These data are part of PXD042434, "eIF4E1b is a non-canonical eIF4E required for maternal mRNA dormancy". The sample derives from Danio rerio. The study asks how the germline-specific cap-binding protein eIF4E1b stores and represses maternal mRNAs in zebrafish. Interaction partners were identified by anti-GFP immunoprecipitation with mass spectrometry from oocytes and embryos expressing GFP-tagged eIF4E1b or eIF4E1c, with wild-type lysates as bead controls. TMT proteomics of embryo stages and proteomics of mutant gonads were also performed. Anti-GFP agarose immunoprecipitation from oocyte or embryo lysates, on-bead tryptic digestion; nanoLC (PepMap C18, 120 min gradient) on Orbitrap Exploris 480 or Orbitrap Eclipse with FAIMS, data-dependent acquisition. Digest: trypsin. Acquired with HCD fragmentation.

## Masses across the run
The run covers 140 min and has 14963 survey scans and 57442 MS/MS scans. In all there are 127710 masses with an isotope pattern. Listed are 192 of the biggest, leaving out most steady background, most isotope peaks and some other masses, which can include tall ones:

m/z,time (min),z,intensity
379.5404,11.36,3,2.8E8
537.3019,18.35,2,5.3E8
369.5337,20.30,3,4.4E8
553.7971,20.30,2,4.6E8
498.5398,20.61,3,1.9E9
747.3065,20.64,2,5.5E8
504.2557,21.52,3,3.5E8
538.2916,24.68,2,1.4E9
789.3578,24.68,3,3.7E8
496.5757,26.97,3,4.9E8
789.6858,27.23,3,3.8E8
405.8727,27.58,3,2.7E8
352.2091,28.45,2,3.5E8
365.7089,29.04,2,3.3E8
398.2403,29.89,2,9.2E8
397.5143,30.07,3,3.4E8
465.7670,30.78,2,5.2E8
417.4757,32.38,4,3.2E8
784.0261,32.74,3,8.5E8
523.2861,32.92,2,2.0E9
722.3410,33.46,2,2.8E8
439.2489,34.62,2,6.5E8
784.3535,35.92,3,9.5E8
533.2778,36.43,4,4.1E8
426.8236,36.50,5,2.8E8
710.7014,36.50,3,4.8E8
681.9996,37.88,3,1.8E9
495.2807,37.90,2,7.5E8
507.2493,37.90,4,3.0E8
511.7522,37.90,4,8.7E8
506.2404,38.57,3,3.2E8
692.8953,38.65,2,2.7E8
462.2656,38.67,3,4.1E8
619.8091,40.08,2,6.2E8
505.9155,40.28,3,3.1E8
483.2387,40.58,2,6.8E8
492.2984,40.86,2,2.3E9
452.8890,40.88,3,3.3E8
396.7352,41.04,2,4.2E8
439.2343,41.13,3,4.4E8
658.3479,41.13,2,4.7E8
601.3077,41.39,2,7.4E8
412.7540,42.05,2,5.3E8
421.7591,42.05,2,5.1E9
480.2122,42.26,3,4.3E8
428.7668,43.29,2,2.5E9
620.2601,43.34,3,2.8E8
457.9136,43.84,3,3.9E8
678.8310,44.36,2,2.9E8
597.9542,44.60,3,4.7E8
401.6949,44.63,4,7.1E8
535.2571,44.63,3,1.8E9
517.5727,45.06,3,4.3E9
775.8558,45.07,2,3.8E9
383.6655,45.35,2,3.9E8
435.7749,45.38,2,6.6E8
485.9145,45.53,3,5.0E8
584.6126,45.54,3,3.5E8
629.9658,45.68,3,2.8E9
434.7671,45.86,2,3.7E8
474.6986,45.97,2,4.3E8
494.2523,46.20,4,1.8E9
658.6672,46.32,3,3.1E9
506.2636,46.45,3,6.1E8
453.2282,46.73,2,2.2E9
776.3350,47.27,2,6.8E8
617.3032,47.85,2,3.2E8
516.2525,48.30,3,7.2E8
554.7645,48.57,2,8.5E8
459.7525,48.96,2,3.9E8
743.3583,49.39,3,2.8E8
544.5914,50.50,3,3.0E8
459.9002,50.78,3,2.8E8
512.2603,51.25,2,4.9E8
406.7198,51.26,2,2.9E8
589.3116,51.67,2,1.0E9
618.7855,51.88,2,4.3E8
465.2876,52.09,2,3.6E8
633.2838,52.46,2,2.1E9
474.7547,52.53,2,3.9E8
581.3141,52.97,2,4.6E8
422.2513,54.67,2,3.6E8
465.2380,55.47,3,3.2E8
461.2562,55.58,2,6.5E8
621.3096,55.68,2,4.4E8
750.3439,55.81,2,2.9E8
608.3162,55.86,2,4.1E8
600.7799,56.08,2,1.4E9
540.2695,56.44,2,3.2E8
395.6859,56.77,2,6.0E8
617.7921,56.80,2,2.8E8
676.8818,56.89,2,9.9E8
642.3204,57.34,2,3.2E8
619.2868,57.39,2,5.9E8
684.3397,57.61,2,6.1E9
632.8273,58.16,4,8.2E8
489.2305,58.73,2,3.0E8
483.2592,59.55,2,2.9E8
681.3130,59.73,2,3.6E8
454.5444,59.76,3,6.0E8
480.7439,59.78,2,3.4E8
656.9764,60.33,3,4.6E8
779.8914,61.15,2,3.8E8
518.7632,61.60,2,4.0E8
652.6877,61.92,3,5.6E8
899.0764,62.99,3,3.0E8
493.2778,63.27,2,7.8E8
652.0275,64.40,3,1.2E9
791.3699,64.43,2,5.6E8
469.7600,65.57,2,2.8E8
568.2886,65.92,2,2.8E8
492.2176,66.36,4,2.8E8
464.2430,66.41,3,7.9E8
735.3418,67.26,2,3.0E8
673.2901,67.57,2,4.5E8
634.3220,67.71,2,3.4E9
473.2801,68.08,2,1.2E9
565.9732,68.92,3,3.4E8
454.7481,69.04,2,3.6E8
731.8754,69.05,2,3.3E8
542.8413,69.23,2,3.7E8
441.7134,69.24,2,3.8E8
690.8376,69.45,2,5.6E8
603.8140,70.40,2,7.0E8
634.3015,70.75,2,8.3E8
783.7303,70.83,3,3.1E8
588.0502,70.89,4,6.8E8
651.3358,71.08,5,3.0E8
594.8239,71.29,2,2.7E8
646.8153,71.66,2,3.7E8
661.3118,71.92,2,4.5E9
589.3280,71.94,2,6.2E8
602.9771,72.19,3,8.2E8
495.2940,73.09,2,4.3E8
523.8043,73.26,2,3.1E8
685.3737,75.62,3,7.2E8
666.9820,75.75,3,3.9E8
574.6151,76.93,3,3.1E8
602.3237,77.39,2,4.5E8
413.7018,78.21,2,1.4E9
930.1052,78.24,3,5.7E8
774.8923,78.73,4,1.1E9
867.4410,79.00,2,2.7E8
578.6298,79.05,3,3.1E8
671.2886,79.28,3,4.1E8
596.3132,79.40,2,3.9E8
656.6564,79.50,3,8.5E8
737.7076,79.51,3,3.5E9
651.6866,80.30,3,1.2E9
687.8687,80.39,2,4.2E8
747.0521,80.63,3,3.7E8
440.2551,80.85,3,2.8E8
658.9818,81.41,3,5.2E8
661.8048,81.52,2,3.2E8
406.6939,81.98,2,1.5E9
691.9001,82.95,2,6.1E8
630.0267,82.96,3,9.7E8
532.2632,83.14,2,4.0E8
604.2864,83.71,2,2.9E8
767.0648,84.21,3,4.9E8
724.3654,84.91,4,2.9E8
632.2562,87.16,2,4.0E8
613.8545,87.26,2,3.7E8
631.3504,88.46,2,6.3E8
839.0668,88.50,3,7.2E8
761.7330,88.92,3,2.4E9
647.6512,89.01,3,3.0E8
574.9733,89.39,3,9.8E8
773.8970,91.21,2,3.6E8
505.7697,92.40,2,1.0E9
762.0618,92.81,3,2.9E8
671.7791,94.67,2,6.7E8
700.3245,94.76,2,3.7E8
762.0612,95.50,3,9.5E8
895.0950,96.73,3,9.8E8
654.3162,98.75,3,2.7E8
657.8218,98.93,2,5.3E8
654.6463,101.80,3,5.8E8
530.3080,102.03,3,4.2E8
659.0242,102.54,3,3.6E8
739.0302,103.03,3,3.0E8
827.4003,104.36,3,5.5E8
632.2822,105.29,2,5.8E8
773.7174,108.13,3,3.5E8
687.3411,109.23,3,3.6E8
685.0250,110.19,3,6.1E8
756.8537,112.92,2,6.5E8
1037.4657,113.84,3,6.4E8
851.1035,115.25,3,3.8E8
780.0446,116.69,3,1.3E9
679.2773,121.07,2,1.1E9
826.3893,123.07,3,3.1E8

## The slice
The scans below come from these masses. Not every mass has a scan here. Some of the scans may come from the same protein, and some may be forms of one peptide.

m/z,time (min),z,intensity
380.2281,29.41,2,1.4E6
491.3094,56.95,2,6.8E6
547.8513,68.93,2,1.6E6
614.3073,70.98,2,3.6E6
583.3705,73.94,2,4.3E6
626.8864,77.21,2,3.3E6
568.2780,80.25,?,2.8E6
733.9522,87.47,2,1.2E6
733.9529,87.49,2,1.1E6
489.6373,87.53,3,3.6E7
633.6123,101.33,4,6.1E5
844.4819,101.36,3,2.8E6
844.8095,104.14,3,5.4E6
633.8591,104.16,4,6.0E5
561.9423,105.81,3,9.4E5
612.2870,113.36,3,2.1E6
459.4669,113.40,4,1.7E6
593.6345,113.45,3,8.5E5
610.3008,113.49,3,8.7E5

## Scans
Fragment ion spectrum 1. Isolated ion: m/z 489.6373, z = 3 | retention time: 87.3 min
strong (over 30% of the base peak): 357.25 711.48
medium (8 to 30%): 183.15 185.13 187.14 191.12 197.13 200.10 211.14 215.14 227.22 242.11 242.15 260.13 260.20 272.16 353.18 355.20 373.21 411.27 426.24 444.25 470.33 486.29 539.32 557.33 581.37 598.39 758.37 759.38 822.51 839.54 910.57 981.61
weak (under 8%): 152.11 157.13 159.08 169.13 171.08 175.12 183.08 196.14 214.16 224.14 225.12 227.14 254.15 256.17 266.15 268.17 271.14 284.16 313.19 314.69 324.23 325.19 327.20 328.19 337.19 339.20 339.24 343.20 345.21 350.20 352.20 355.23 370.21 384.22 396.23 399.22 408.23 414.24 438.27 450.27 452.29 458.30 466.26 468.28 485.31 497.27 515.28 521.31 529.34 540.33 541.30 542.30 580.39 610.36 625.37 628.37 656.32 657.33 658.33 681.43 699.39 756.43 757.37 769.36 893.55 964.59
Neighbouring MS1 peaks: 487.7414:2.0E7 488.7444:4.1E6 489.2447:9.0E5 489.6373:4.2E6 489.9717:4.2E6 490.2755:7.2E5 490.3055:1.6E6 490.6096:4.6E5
Top candidate: LTSALAAQLQIPIK, probability 99%
Peak labels:
ion	m/z
int AL-CO	157.13
int SA	159.08
int IP-CO	183.15
int AL	185.13
a2	187.14
b2-H2O	197.13
int AQ	200.10
int IP	211.14
int QL-CO	214.16
b2	215.14
int TSA-H2O	242.11
int QL	242.15
int SAL-H2O	254.15
int ALA	256.17
int TSA	260.13
y2	260.20
int AAQ	271.14
int SAL	272.16
b3-H2O	284.16
int AQL	313.19
int IPI	324.23
int ALAA	327.20
int QIP	339.20
y3-H2O	339.24
int SALA	343.20
a4	345.21
b4-H2O	355.20
int LQI	355.23
y3	357.25
int QLQ	370.21
b4	373.21
int LAAQ	384.22
int LQIP	452.29
a5	458.30
b5-H2O	468.28
y4	470.33
b5	486.29
a6	529.34
b6-H2O	539.32
b6	557.33
y5-NH3	581.37
y5	598.39
b7-H2O	610.36
b7	628.37
y6	711.48
b8	756.43
y7-NH3	822.51
y7	839.54
y8-NH3	893.55
y8	910.57
y9-NH3	964.59
y9	981.61

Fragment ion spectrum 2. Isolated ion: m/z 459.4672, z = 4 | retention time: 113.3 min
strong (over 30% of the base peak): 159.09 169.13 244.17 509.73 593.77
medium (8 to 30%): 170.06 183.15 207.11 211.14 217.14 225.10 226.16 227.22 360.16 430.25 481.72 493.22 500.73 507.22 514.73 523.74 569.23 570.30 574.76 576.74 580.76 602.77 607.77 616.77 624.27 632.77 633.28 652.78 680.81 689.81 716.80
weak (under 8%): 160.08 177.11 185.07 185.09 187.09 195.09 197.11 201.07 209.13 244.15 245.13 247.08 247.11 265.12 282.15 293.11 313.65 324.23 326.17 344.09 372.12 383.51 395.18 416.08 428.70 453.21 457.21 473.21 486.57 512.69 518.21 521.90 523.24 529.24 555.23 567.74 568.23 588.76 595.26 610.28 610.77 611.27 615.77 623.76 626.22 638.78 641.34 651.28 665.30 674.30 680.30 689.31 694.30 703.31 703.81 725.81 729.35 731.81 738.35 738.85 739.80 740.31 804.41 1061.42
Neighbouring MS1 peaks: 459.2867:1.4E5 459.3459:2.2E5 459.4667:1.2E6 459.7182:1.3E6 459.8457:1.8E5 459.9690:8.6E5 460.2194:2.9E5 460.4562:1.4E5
Top candidate: LMDPLLYEYAGTWPK with a calcium ion in place of two protons (+37.947 Da); the site is not settled, probability 90%
Peak labels:
ion	m/z
Imm-W	159.09
y3-NH3^2+	207.11
a2	217.14
y2-H2O	226.16
y2	244.17
b2	245.13
int PLL	324.23
int DPL	326.17
b3	360.16
y3	430.25
b4	457.21
y9-H2O^2+	567.74
y9-NH3^2+	568.23
b5	570.30
y9^2+	576.74
y10-H2O^2+	624.27
y10^2+	633.28
y6-H2O	641.34
y12-H2O^2+	729.35
y12^2+	738.35
y12^2+ iso1	738.85
y7-H2O	804.41

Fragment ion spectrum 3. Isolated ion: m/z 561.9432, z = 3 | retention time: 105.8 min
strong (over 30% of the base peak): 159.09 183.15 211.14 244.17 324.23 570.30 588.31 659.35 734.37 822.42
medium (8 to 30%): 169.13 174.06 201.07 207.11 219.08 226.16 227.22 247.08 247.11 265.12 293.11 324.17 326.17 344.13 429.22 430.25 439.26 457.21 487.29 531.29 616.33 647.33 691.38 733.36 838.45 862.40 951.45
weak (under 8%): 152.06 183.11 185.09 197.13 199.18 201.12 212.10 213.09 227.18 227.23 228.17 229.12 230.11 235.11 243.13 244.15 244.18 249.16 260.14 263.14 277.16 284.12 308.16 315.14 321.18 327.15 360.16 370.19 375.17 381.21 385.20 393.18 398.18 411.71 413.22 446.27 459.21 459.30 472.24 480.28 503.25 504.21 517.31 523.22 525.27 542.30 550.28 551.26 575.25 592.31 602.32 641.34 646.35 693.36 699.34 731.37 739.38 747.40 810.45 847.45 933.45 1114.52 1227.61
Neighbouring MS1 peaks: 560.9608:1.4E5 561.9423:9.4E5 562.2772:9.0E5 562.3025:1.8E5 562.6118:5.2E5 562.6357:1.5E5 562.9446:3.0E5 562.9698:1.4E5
Top candidate: MDPLLYEYAGTWPK, probability 99%
Peak labels:
ion	m/z
Imm-W	159.09
int PL-CO	183.15
int DP-CO	185.09
int LL-CO	199.18
y3-NH3^2+	207.11
int PL	211.14
int AGT-H2O	212.10
int DP	213.09
a2	219.08
y2-H2O	226.16
int LL	227.18
int AGT	230.11
int YA	235.11
y2	244.17
b2	247.08
int LY-CO	249.16
int YE-CO	265.12
int LY	277.16
int YE	293.11
y6-H2O^2+	321.18
int PLL	324.23
int DPL	326.17
b3	344.13
int YAGT	393.18
y7^2+	411.71
y3-NH3	413.22
a4	429.22
y3	430.25
int DPLL	439.26
b4	457.21
int PLLY	487.29
y4	531.29
a5	542.30
b5	570.30
y5	588.31
int PLLYE	616.33
y6-H2O	641.34
y6	659.35
b6	733.36
y7	822.42
b7	862.40
y8-H2O	933.45
y8	951.45
y9	1114.52
y10	1227.61

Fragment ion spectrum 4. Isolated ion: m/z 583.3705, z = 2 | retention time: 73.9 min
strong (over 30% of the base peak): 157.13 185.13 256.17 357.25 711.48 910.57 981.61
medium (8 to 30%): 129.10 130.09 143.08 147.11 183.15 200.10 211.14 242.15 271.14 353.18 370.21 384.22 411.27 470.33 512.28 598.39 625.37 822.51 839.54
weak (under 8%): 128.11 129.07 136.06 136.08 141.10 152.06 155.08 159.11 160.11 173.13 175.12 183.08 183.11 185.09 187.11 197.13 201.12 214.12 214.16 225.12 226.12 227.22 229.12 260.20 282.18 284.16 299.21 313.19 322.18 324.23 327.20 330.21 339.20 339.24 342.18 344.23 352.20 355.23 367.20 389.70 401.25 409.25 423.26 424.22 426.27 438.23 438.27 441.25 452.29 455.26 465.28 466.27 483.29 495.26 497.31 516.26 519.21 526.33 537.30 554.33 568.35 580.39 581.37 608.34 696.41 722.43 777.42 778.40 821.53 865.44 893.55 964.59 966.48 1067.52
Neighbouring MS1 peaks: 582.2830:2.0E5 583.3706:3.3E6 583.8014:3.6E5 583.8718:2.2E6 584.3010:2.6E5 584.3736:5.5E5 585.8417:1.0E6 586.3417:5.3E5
Relative to scan 1, the neutral mass is about 301.16 Da lighter. Shared peaks include that scan's y2, y3, y4, y5, y6, y7, y8 and y9. Shifted by that mass: that scan's b5 to 185.13 (b2 here), b6 to 256.17 (b3 here), b7 to 327.20 (b4 here), b8 to 455.26 (b5 here).
Top candidate: ALAAQLQIPIK, probability 99%
Peak labels:
ion	m/z
y1-H2O	129.10
y1-NH3	130.09
int AA	143.08
y1	147.11
a2	157.13
int IP-CO	183.15
b2	185.13
int AQ	200.10
int IP	211.14
int QL-CO	214.16
int QL	242.15
b3	256.17
y2	260.20
int AAQ	271.14
a4	299.21
int AQL	313.19
int IPI	324.23
b4	327.20
int QIP	339.20
y3-H2O	339.24
int LQI	355.23
y3	357.25
int QLQ	370.21
int LAAQ	384.22
b5-NH3	438.23
int AQLQ	441.25
int LQIP	452.29
b5	455.26
y4	470.33
int QLQI	483.29
b6	568.35
y5-NH3	581.37
y5	598.39
b7	696.41
y6	711.48
y7-NH3	822.51
y7	839.54
y8-NH3	893.55
y8	910.57
y9-NH3	964.59
y9	981.61

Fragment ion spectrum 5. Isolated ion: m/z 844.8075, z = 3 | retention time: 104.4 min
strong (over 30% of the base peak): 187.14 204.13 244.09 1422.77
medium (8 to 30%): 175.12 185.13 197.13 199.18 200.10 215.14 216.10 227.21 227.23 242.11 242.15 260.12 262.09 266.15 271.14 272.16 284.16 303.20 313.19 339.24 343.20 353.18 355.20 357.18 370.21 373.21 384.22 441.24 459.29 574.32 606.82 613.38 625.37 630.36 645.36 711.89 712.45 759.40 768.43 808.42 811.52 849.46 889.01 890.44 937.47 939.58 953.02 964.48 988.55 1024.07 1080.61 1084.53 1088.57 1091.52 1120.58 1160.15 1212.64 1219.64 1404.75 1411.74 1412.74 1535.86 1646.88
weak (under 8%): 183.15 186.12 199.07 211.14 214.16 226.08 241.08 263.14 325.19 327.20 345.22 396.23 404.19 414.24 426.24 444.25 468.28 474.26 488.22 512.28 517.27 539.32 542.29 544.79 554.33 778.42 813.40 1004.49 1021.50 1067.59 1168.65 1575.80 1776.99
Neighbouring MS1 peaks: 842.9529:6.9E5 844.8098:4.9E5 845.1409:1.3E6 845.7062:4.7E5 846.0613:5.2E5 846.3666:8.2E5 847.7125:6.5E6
Compared with scan 1, this peptide measures about 1065.51 Da heavier. Shared peaks include scan 1's b2 and b4. Moved by the same mass: that scan's y3 to 1422.77 (y13 here), y4 to 1535.86 (y14 here), y6 to 1776.99 (y16 here).
Top candidate: LTSALAAQLQIPIKFEYAN(+0.98)GVVGK, probability 99%
Peak labels:
ion	m/z
int IP-CO	183.15
int AL	185.13
y2-H2O	186.12
a2	187.14
b2-H2O	197.13
int AQ	200.10
y2	204.13
int IP	211.14
int QL-CO	214.16
b2	215.14
int TSA-H2O	242.11
int QL	242.15
int AN(+0.98)G	244.09
int TSA	260.12
int AAQ	271.14
int SAL	272.16
b3-H2O	284.16
y3	303.20
int AQL	313.19
int ALAA	327.20
int PIK	339.24
int SALA	343.20
a4	345.22
b4-H2O	355.20
int QLQ	370.21
b4	373.21
int LAAQ	384.22
int AQLQ	441.24
y5	459.29
b5-H2O	468.28
b6-H2O	539.32
y6	574.32
y11^2+	606.82
y7	645.36
y13^2+	711.89
y14^2+	768.43
int PIKFEY	778.42
y8	808.42
y16^2+	889.01
y9	937.47
y17^2+	953.02
y18^2+	988.55
y19^2+	1024.07
y20^2+	1080.61
y10	1084.53
y11	1212.64
y13-H2O	1404.75
y13	1422.77
y14	1535.86
y15-NH3	1646.88
y16	1776.99

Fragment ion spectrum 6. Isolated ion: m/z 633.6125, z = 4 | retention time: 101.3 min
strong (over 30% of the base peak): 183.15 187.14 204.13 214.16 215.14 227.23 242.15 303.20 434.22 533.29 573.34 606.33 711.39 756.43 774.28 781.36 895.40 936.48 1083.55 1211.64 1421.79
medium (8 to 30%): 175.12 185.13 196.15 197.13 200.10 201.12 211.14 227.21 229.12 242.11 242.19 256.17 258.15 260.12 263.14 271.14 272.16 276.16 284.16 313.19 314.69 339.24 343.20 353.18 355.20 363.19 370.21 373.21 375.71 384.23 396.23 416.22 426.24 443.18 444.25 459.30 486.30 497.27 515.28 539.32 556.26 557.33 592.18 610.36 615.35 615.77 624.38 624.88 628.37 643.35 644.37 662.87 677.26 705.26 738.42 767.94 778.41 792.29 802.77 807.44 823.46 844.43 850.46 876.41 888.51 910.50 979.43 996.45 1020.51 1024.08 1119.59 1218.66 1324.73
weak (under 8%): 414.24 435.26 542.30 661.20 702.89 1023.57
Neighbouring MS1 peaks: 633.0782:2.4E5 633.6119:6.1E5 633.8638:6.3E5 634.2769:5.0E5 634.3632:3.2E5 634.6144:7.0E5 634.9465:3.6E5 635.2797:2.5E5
Compared with scan 5, the neutral mass is about 0.98 Da lighter. The peaks in common include that scan's b2, b4, y2, y3 and y5. Moved by the same mass: that scan's y6 to 573.34, y7 to 644.37, y8 to 807.44, y9 to 936.48, y10 to 1083.55.
Top candidate: LTSALAAQLQIPIKFEYANGVVGK, probability 99%
Peak labels:
ion	m/z
int IP-CO	183.15
int AL	185.13
a2	187.14
b2-H2O	197.13
int AQ	200.10
y2	204.13
int IP	211.14
int QL-CO	214.16
b2	215.14
int TSA-H2O	242.11
int QL	242.15
int IK	242.19
int ALA	256.17
int TSA	260.12
int AAQ	271.14
int SAL	272.16
b3-H2O	284.16
y3	303.20
int AQL	313.19
int PIK	339.24
int SALA	343.20
b4-H2O	355.20
int QLQ	370.21
b4	373.21
int LAAQ	384.23
y5	459.30
b5	486.30
b6-H2O	539.32
b6	557.33
y6	573.34
y11^2+	606.33
b7-H2O	610.36
int PIKFE	615.35
b7	628.37
y7	644.37
y12^2+	662.87
y13-NH3^2+	702.89
y13^2+	711.39
b8-H2O	738.42
b8	756.43
y14^2+	767.94
int PIKFEY	778.41
y8	807.44
y15-NH3^2+	823.46
y16^2+	888.51
y9	936.48
y19^2+	1023.57
y10	1083.55
y11	1211.64
y12	1324.73
y13	1421.79

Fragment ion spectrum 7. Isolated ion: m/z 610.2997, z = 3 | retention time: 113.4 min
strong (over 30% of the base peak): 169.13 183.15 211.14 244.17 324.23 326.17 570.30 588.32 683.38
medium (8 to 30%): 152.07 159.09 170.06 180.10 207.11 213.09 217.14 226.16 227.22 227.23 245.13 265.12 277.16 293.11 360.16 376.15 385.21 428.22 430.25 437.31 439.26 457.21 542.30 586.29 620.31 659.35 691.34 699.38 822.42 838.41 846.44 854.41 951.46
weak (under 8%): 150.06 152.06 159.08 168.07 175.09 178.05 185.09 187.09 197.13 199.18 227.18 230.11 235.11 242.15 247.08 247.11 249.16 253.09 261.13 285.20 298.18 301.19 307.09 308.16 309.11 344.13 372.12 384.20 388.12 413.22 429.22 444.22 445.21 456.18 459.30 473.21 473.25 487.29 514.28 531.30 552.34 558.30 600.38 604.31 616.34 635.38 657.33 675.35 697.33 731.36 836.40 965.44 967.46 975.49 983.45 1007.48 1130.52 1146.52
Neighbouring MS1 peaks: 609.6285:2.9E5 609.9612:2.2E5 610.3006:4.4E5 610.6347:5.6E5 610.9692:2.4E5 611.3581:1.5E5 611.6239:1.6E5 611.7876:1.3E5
Top candidate: no confident match

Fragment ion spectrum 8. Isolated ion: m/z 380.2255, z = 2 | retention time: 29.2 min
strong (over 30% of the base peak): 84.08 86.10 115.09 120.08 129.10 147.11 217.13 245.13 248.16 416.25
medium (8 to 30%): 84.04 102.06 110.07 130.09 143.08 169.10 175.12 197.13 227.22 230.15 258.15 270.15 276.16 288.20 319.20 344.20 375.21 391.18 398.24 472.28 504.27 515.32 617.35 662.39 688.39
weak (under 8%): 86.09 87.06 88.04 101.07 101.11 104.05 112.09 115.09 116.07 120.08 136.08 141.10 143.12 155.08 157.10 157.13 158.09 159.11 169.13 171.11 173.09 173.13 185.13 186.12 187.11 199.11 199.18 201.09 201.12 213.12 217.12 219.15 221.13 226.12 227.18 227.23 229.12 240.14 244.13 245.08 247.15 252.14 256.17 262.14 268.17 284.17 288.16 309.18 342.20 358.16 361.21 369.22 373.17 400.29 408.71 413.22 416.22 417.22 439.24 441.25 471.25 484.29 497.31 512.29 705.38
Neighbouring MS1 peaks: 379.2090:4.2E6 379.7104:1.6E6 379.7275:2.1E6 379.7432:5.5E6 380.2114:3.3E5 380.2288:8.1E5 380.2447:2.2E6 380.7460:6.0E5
Top candidate: PFVPATK, probability 99%
Peak labels:
ion	m/z
Imm-K-NH3	84.08
Imm-K	101.11
Imm-F	120.08
y1-H2O	129.10
y1-NH3	130.09
int PA-CO	141.10
y1	147.11
int AT-H2O	155.08
int PA	169.10
int VP-CO	169.13
int AT	173.09
int VP	197.13
a2	217.13
int FV-CO	219.15
y2-H2O	230.15
b2	245.13
int FV	247.15
y2	248.16
int PAT-H2O	252.14
int VPA	268.17
int PAT	270.15
y3	319.20
b3	344.20
int VPAT	369.22
y4-H2O	398.24
y4	416.25
b4	441.25
a5	484.29
y5-H2O	497.31
b5	512.29
y5	515.32
y6	662.39

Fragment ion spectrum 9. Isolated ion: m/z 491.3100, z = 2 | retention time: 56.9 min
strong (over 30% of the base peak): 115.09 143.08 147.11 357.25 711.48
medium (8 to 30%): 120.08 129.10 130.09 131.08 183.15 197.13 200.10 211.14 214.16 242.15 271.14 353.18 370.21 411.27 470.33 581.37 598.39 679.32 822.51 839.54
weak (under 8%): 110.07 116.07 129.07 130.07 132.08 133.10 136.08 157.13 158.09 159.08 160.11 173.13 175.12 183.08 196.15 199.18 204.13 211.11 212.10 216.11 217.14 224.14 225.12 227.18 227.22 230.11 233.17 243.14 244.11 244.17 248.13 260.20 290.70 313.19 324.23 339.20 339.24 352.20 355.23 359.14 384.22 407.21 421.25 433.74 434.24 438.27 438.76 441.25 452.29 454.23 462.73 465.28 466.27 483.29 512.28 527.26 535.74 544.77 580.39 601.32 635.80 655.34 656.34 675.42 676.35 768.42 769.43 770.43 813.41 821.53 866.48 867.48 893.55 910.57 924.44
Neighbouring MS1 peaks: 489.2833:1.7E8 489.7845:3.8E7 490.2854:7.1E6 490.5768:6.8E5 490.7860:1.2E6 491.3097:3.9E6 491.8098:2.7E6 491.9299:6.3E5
Compared with scan 4, the neutral mass is about 184.12 Da lighter. The peaks in common include scan 4's y1, y2, y3, y4, y5, y6, y7 and y8. Shifted by that mass: scan 4's b4 to 143.08 (b2 here), b5 to 271.14 (b3 here), b6 to 384.22 (b4 here), b7 to 512.28 (b5 here).
Top candidate: AAQLQIPIK, probability 99%
Peak labels:
ion	m/z
a2	115.09
y1-H2O	129.10
y1-NH3	130.09
b2	143.08
y1	147.11
int IP-CO	183.15
int AQ	200.10
int IP	211.14
int QL-CO	214.16
int QL	242.15
a3	243.14
y2	260.20
b3	271.14
int AQL	313.19
int IPI	324.23
int QIP	339.20
y3-H2O	339.24
int LQI	355.23
y3	357.25
int QLQ	370.21
b4	384.22
int AQLQ	441.25
int LQIP	452.29
y4	470.33
int QLQI	483.29
b5	512.28
y5-NH3	581.37
y5	598.39
y6	711.48
y7-NH3	822.51
y7	839.54
y8-NH3	893.55
y8	910.57

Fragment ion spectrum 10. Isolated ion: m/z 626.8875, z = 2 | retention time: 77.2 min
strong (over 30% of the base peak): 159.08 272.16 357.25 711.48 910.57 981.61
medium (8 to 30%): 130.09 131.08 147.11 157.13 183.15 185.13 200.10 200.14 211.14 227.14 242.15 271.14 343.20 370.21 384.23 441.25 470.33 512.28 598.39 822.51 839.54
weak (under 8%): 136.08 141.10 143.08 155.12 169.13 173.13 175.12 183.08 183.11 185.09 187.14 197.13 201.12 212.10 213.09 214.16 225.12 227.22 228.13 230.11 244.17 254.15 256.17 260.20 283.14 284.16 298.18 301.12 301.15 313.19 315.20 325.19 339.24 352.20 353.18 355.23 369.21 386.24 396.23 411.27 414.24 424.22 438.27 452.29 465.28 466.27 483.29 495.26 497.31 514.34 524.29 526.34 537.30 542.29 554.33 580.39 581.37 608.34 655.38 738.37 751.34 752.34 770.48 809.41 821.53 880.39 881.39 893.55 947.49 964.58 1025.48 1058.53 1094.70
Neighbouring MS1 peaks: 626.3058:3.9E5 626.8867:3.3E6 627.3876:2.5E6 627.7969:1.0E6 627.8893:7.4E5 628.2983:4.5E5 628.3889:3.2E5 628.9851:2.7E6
Relative to scan 4, this peptide measures about 87.03 Da heavier. The peaks in common include scan 4's y2, y3, y4, y5, y6, y7, y8 and y9. Moved by the same mass: that scan's b2 to 272.16 (b3 here), b3 to 343.20 (b4 here), b4 to 414.24 (b5 here), b5 to 542.29 (b6 here), b6 to 655.38 (b7 here).
Top candidate: SALAAQLQIPIK, probability 99%
Peak labels:
ion	m/z
y1-NH3	130.09
a2	131.08
int AA	143.08
y1	147.11
int AL-CO	157.13
b2	159.08
int IP-CO	183.15
int AL	185.13
int AQ	200.10
int IP	211.14
int QL-CO	214.16
int QL	242.15
a3	244.17
b3-H2O	254.15
int ALA	256.17
y2	260.20
int AAQ	271.14
b3	272.16
int AQL	313.19
a4	315.20
b4-H2O	325.19
y3-H2O	339.24
b4	343.20
int LQI	355.23
y3	357.25
int QLQ	370.21
int LAAQ	384.23
a5	386.24
b5-H2O	396.23
b5	414.24
int AQLQ	441.25
int LQIP	452.29
y4	470.33
int QLQI	483.29
b6-H2O	524.29
b6	542.29
y5-NH3	581.37
y5	598.39
b7	655.38
y6	711.48
y7-NH3	822.51
y7	839.54
y8-NH3	893.55
y8	910.57
y9-NH3	964.58
y9	981.61
y10	1094.70

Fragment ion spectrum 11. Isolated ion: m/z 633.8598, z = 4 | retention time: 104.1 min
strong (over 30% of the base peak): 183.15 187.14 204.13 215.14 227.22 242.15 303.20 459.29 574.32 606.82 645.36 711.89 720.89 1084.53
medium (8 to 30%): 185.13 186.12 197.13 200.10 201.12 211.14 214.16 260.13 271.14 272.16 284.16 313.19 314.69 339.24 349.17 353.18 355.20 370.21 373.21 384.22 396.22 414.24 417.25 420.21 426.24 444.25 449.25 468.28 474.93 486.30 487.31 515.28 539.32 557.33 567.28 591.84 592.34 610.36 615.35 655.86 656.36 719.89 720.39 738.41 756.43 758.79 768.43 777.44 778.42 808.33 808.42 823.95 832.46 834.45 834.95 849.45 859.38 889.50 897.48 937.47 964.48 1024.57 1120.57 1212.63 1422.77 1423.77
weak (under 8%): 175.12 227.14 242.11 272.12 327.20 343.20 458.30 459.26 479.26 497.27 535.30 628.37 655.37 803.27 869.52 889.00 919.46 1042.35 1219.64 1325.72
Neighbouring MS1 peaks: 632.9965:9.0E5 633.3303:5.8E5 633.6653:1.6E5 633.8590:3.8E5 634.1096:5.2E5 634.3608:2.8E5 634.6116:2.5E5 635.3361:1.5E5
The same neutral mass as scan 5, in a different charge state and at about the same time. The peaks in common include that scan's y9, y10, y11, y11^2+, y13, y13^2+, y14^2+ and y16^2+.
Top candidate: LTSALAAQLQIPIKFEYAN(+0.98)GVVGK, probability 99%
Peak labels:
ion	m/z
int IP-CO	183.15
int AL	185.13
y2-H2O	186.12
a2	187.14
b2-H2O	197.13
int AQ	200.10
y2	204.13
int IP	211.14
int QL-CO	214.16
b2	215.14
int TSA-H2O	242.11
int QL	242.15
int TSA	260.13
int AAQ	271.14
int N(+0.98)GV	272.12
int SAL	272.16
b3-H2O	284.16
y3	303.20
int AQL	313.19
int ALAA	327.20
int PIK	339.24
int SALA	343.20
b4-H2O	355.20
int QLQ	370.21
b4	373.21
int LAAQ	384.22
a5	458.30
y5	459.29
b5-H2O	468.28
y13^3+	474.93
b5	486.30
b6-H2O	539.32
b6	557.33
y6	574.32
y11^2+	606.82
b7-H2O	610.36
int PIKFE	615.35
b7	628.37
y7	645.36
y13^2+	711.89
b8-H2O	738.41
b8	756.43
y14^2+	768.43
int PIKFEY	778.42
y8	808.42
y15-NH3^2+	823.95
y15^2+	832.46
b9	869.52
y16^2+	889.00
y16^2+ iso1	889.50
y9-H2O	919.46
y9	937.47
y10	1084.53
y11	1212.63
y12	1325.72
y13	1422.77
y13 iso1	1423.77

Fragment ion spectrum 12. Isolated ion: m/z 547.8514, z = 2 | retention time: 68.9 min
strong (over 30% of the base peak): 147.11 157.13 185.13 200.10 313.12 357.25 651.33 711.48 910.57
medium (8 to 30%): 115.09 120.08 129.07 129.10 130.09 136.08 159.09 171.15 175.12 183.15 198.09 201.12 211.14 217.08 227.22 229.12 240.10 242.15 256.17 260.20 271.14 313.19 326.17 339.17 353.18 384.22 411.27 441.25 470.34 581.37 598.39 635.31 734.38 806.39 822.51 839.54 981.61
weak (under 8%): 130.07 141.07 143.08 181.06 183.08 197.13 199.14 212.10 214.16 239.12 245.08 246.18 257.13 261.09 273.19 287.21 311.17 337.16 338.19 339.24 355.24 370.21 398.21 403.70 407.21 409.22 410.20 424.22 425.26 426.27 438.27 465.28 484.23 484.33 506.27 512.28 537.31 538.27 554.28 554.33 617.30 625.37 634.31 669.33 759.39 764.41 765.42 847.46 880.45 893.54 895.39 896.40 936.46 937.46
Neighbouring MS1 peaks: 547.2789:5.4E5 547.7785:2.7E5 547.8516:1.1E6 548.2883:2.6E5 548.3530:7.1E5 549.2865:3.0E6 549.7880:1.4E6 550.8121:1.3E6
Compared with scan 4, this peptide measures about 71.04 Da lighter. Shared peaks include that scan's y2, y3, y4, y5, y6, y7, y8 and y9. Moved by the same mass: scan 4's b3 to 185.13 (b2 here), b4 to 256.17 (b3 here), b5 to 384.22 (b4 here), b7 to 625.37 (b6 here).
Top candidate: LAAQLQIPIK, probability 99%
Peak labels:
ion	m/z
int AA-CO	115.09
y1-H2O	129.10
y1-NH3	130.09
int AA	143.08
y1	147.11
a2	157.13
int IP-CO	183.15
b2	185.13
int AQ	200.10
int IP	211.14
int QL-CO	214.16
int QL	242.15
b3	256.17
y2	260.20
int AAQ	271.14
int AQL	313.19
y3-H2O	339.24
int LQI	355.24
y3	357.25
int QLQ	370.21
b4	384.22
int AQLQ	441.25
y4	470.34
y5-NH3	581.37
y5	598.39
b6	625.37
y6	711.48
y7-NH3	822.51
y7	839.54
y8-NH3	893.54
y8	910.57
y9	981.61

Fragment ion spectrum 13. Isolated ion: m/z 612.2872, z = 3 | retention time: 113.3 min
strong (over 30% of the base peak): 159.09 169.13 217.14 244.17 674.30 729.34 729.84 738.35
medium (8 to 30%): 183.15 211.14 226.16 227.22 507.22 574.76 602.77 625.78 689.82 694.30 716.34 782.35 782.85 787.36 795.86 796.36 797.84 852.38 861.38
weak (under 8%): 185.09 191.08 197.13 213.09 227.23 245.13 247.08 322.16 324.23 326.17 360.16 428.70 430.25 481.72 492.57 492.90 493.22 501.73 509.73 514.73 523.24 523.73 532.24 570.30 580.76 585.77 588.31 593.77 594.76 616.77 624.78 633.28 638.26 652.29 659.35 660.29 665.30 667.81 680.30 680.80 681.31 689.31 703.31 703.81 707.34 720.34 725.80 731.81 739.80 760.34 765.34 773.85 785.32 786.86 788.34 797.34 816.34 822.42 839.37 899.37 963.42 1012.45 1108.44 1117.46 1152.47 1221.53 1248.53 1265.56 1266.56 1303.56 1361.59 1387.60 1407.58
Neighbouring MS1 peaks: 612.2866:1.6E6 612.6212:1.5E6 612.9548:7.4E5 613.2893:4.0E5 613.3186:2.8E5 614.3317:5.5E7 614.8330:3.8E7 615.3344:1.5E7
The same neutral mass as scan 2, at another charge and at about the same time. The peaks in common include scan 2's b2, b3, b5, y2, y3, y10^2+ and y12^2+.
Top candidate: LMDPLLYEYAGTWPK + a calcium ion in place of two protons (+37.947 Da) (site open), probability 90%
Peak labels:
ion	m/z
Imm-W	159.09
int PL-CO	183.15
int DP-CO	185.09
int PL	211.14
int DP	213.09
a2	217.14
y2-H2O	226.16
y2	244.17
b2	245.13
int MD	247.08
int PLL	324.23
int DPL	326.17
b3	360.16
y3	430.25
y12^3+	492.57
y12^3+ iso1	492.90
b5	570.30
y5	588.31
y10^2+	633.28
y6	659.35
y11-NH3^2+	681.31
y11^2+	689.82
y12-H2O^2+	729.34
y12-NH3^2+	729.84
y12^2+	738.35
y13-H2O^2+	786.86
y13-NH3^2+	787.36
y13^2+	795.86
y13^2+ iso1	796.36
y7	822.42
y14-H2O^2+	852.38
y14^2+	861.38
y9	1152.47
y10-NH3	1248.53
y10	1265.56
y10 iso1	1266.56
b12-H2O	1387.60

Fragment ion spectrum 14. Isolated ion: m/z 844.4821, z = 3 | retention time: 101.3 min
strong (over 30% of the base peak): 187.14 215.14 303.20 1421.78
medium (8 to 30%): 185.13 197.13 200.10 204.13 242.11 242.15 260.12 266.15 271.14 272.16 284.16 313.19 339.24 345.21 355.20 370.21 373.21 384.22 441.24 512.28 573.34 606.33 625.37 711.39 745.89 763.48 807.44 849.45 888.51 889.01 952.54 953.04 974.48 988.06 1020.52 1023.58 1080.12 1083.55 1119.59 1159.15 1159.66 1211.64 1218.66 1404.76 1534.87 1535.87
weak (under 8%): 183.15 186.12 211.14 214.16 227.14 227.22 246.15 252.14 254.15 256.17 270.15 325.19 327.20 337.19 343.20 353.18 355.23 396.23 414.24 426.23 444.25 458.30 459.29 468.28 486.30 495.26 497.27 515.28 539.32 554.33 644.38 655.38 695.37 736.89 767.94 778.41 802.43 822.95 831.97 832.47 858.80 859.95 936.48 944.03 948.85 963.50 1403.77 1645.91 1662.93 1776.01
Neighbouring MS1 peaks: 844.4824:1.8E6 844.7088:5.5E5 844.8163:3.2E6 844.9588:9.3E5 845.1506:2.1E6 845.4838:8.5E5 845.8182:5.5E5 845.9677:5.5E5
The same neutral mass as scan 6, at another charge and at about the same time. Recurring here: that scan's y10, y11, y11^2+, y13, y13^2+, y14^2+, y16^2+ and y19^2+.
Top candidate: LTSALAAQLQIPIKFEYANGVVGK, probability 99%
Peak labels:
ion	m/z
int IP-CO	183.15
int AL	185.13
y2-H2O	186.12
a2	187.14
b2-H2O	197.13
int AQ	200.10
y2	204.13
int IP	211.14
int QL-CO	214.16
b2	215.14
int TSA-H2O	242.11
int QL	242.15
int SAL-H2O	254.15
int ALA	256.17
int TSA	260.12
int AAQ	271.14
int SAL	272.16
b3-H2O	284.16
y3	303.20
int AQL	313.19
int ALAA	327.20
int PIK	339.24
int SALA	343.20
a4	345.21
b4-H2O	355.20
int LQI	355.23
int QLQ	370.21
b4	373.21
int LAAQ	384.22
int AQLQ	441.24
a5	458.30
y5	459.29
b5-H2O	468.28
b5	486.30
b6-H2O	539.32
y6	573.34
y11^2+	606.33
y7	644.38
y13^2+	711.39
y14^2+	767.94
int PIKFEY	778.41
y8	807.44
y15^2+	831.97
y15^2+ iso1	832.47
y16^2+	888.51
y16^2+ iso1	889.01
y9	936.48
y17-NH3^2+	944.03
y17^2+	952.54
y17^2+ iso1	953.04
y18^2+	988.06
y19^2+	1023.58
y20^2+	1080.12
y10	1083.55
y22^2+	1159.15
y22^2+ iso1	1159.66
y11	1211.64
y13-H2O	1403.77
y13-NH3	1404.76
y13	1421.78
y14	1534.87
y14 iso1	1535.87
y15-NH3	1645.91
y15	1662.93
y16	1776.01

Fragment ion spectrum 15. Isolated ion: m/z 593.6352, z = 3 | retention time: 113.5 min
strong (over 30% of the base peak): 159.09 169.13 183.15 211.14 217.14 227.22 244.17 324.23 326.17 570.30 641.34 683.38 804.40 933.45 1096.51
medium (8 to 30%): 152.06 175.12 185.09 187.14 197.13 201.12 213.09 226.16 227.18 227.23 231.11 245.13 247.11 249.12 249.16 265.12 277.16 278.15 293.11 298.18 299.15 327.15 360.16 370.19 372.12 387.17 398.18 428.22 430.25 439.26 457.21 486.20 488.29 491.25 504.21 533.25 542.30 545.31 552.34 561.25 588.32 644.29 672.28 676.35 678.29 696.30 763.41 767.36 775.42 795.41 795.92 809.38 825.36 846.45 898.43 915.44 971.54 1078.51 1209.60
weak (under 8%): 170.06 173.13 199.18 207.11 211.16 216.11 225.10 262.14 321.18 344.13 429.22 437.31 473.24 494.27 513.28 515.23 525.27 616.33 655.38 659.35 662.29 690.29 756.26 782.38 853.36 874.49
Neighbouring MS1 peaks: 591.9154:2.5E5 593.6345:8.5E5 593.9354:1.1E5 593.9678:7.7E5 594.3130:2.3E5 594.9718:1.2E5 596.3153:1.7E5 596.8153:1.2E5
Top candidate: no confident match

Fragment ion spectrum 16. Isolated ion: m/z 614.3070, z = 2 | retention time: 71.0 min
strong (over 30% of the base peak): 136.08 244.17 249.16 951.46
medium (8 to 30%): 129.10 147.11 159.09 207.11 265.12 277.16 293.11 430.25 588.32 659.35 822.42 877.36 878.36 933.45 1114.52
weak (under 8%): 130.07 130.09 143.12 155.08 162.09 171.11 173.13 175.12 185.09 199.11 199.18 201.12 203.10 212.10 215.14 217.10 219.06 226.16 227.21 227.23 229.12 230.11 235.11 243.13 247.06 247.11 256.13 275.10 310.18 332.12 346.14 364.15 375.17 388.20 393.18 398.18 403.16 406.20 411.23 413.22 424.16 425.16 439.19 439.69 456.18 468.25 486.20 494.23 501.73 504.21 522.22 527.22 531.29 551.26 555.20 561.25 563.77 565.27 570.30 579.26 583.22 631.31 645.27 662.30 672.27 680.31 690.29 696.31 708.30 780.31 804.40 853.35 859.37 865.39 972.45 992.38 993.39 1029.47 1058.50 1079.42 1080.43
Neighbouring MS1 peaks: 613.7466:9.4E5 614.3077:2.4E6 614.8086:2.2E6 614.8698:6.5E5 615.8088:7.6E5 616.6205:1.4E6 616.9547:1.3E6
Relative to scan 3, the neutral mass is about 456.21 Da lighter. The peaks in common include that scan's y2, y3, y4, y5, y6, y7, y8 and y9. Shifted by that mass: that scan's b6 to 277.16 (b2 here), b7 to 406.20 (b3 here).
Top candidate: LYEYAGTWPK, probability 99%
Peak labels:
ion	m/z
y1-H2O	129.10
y1-NH3	130.09
Imm-Y	136.08
y1	147.11
Imm-W	159.09
int YA-CO	207.11
int AGT-H2O	212.10
y2-H2O	226.16
int AGT	230.11
int YA	235.11
y2	244.17
a2	249.16
int YE-CO	265.12
int YE-H2O	275.10
b2	277.16
int YE	293.11
int EYA-H2O	346.14
int EYA	364.15
int YAGT	393.18
b3	406.20
y3-NH3	413.22
y3	430.25
int YEY	456.18
int YEYA	527.22
y4	531.29
y5-H2O	570.30
y5	588.32
y6	659.35
y7-H2O	804.40
y7	822.42
y8-H2O	933.45
y8	951.46
y9	1114.52

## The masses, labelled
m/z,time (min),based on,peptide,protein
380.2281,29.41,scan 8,PFVPATK,vtg1
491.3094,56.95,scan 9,AAQLQIPIK,vtg1
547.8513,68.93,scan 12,LAAQLQIPIK,vtg1
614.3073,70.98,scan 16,LYEYAGTWPK,vtg1
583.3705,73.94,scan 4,ALAAQLQIPIK,vtg1
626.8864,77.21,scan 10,SALAAQLQIPIK,vtg1
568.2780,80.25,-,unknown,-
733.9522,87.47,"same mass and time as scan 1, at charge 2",LTSALAAQLQIPIK,vtg1
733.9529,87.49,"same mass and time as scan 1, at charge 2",LTSALAAQLQIPIK,vtg1
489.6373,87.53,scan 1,LTSALAAQLQIPIK,vtg1
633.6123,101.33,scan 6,LTSALAAQLQIPIKFEYANGVVGK,vtg1
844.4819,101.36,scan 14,LTSALAAQLQIPIKFEYANGVVGK,vtg1
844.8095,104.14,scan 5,LTSALAAQLQIPIKFEYAN(+0.98)GVVGK,vtg1
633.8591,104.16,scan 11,LTSALAAQLQIPIKFEYAN(+0.98)GVVGK,vtg1
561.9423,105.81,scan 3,MDPLLYEYAGTWPK,vtg1
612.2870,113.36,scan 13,"LMDPLLYEYAGTWPK and a calcium ion in place of two protons (+37.947 Da), position not fixed by the fragments",vtg1
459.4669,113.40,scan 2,LMDPLLYEYAGTWPK with a calcium ion in place of two protons (+37.947 Da); the site is not settled,vtg1
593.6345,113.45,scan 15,unknown,-
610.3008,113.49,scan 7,unknown,-

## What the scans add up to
- Scans 1, 2, 3, 4, 5, 6, 8, 9, 10, 11, 12, 13, 14 and 16: 10 peptides of Vitellogenin 1 (vtg1, Q1LWN2). These scans cover residues 72-86 and 88-118 of its 1362 residues.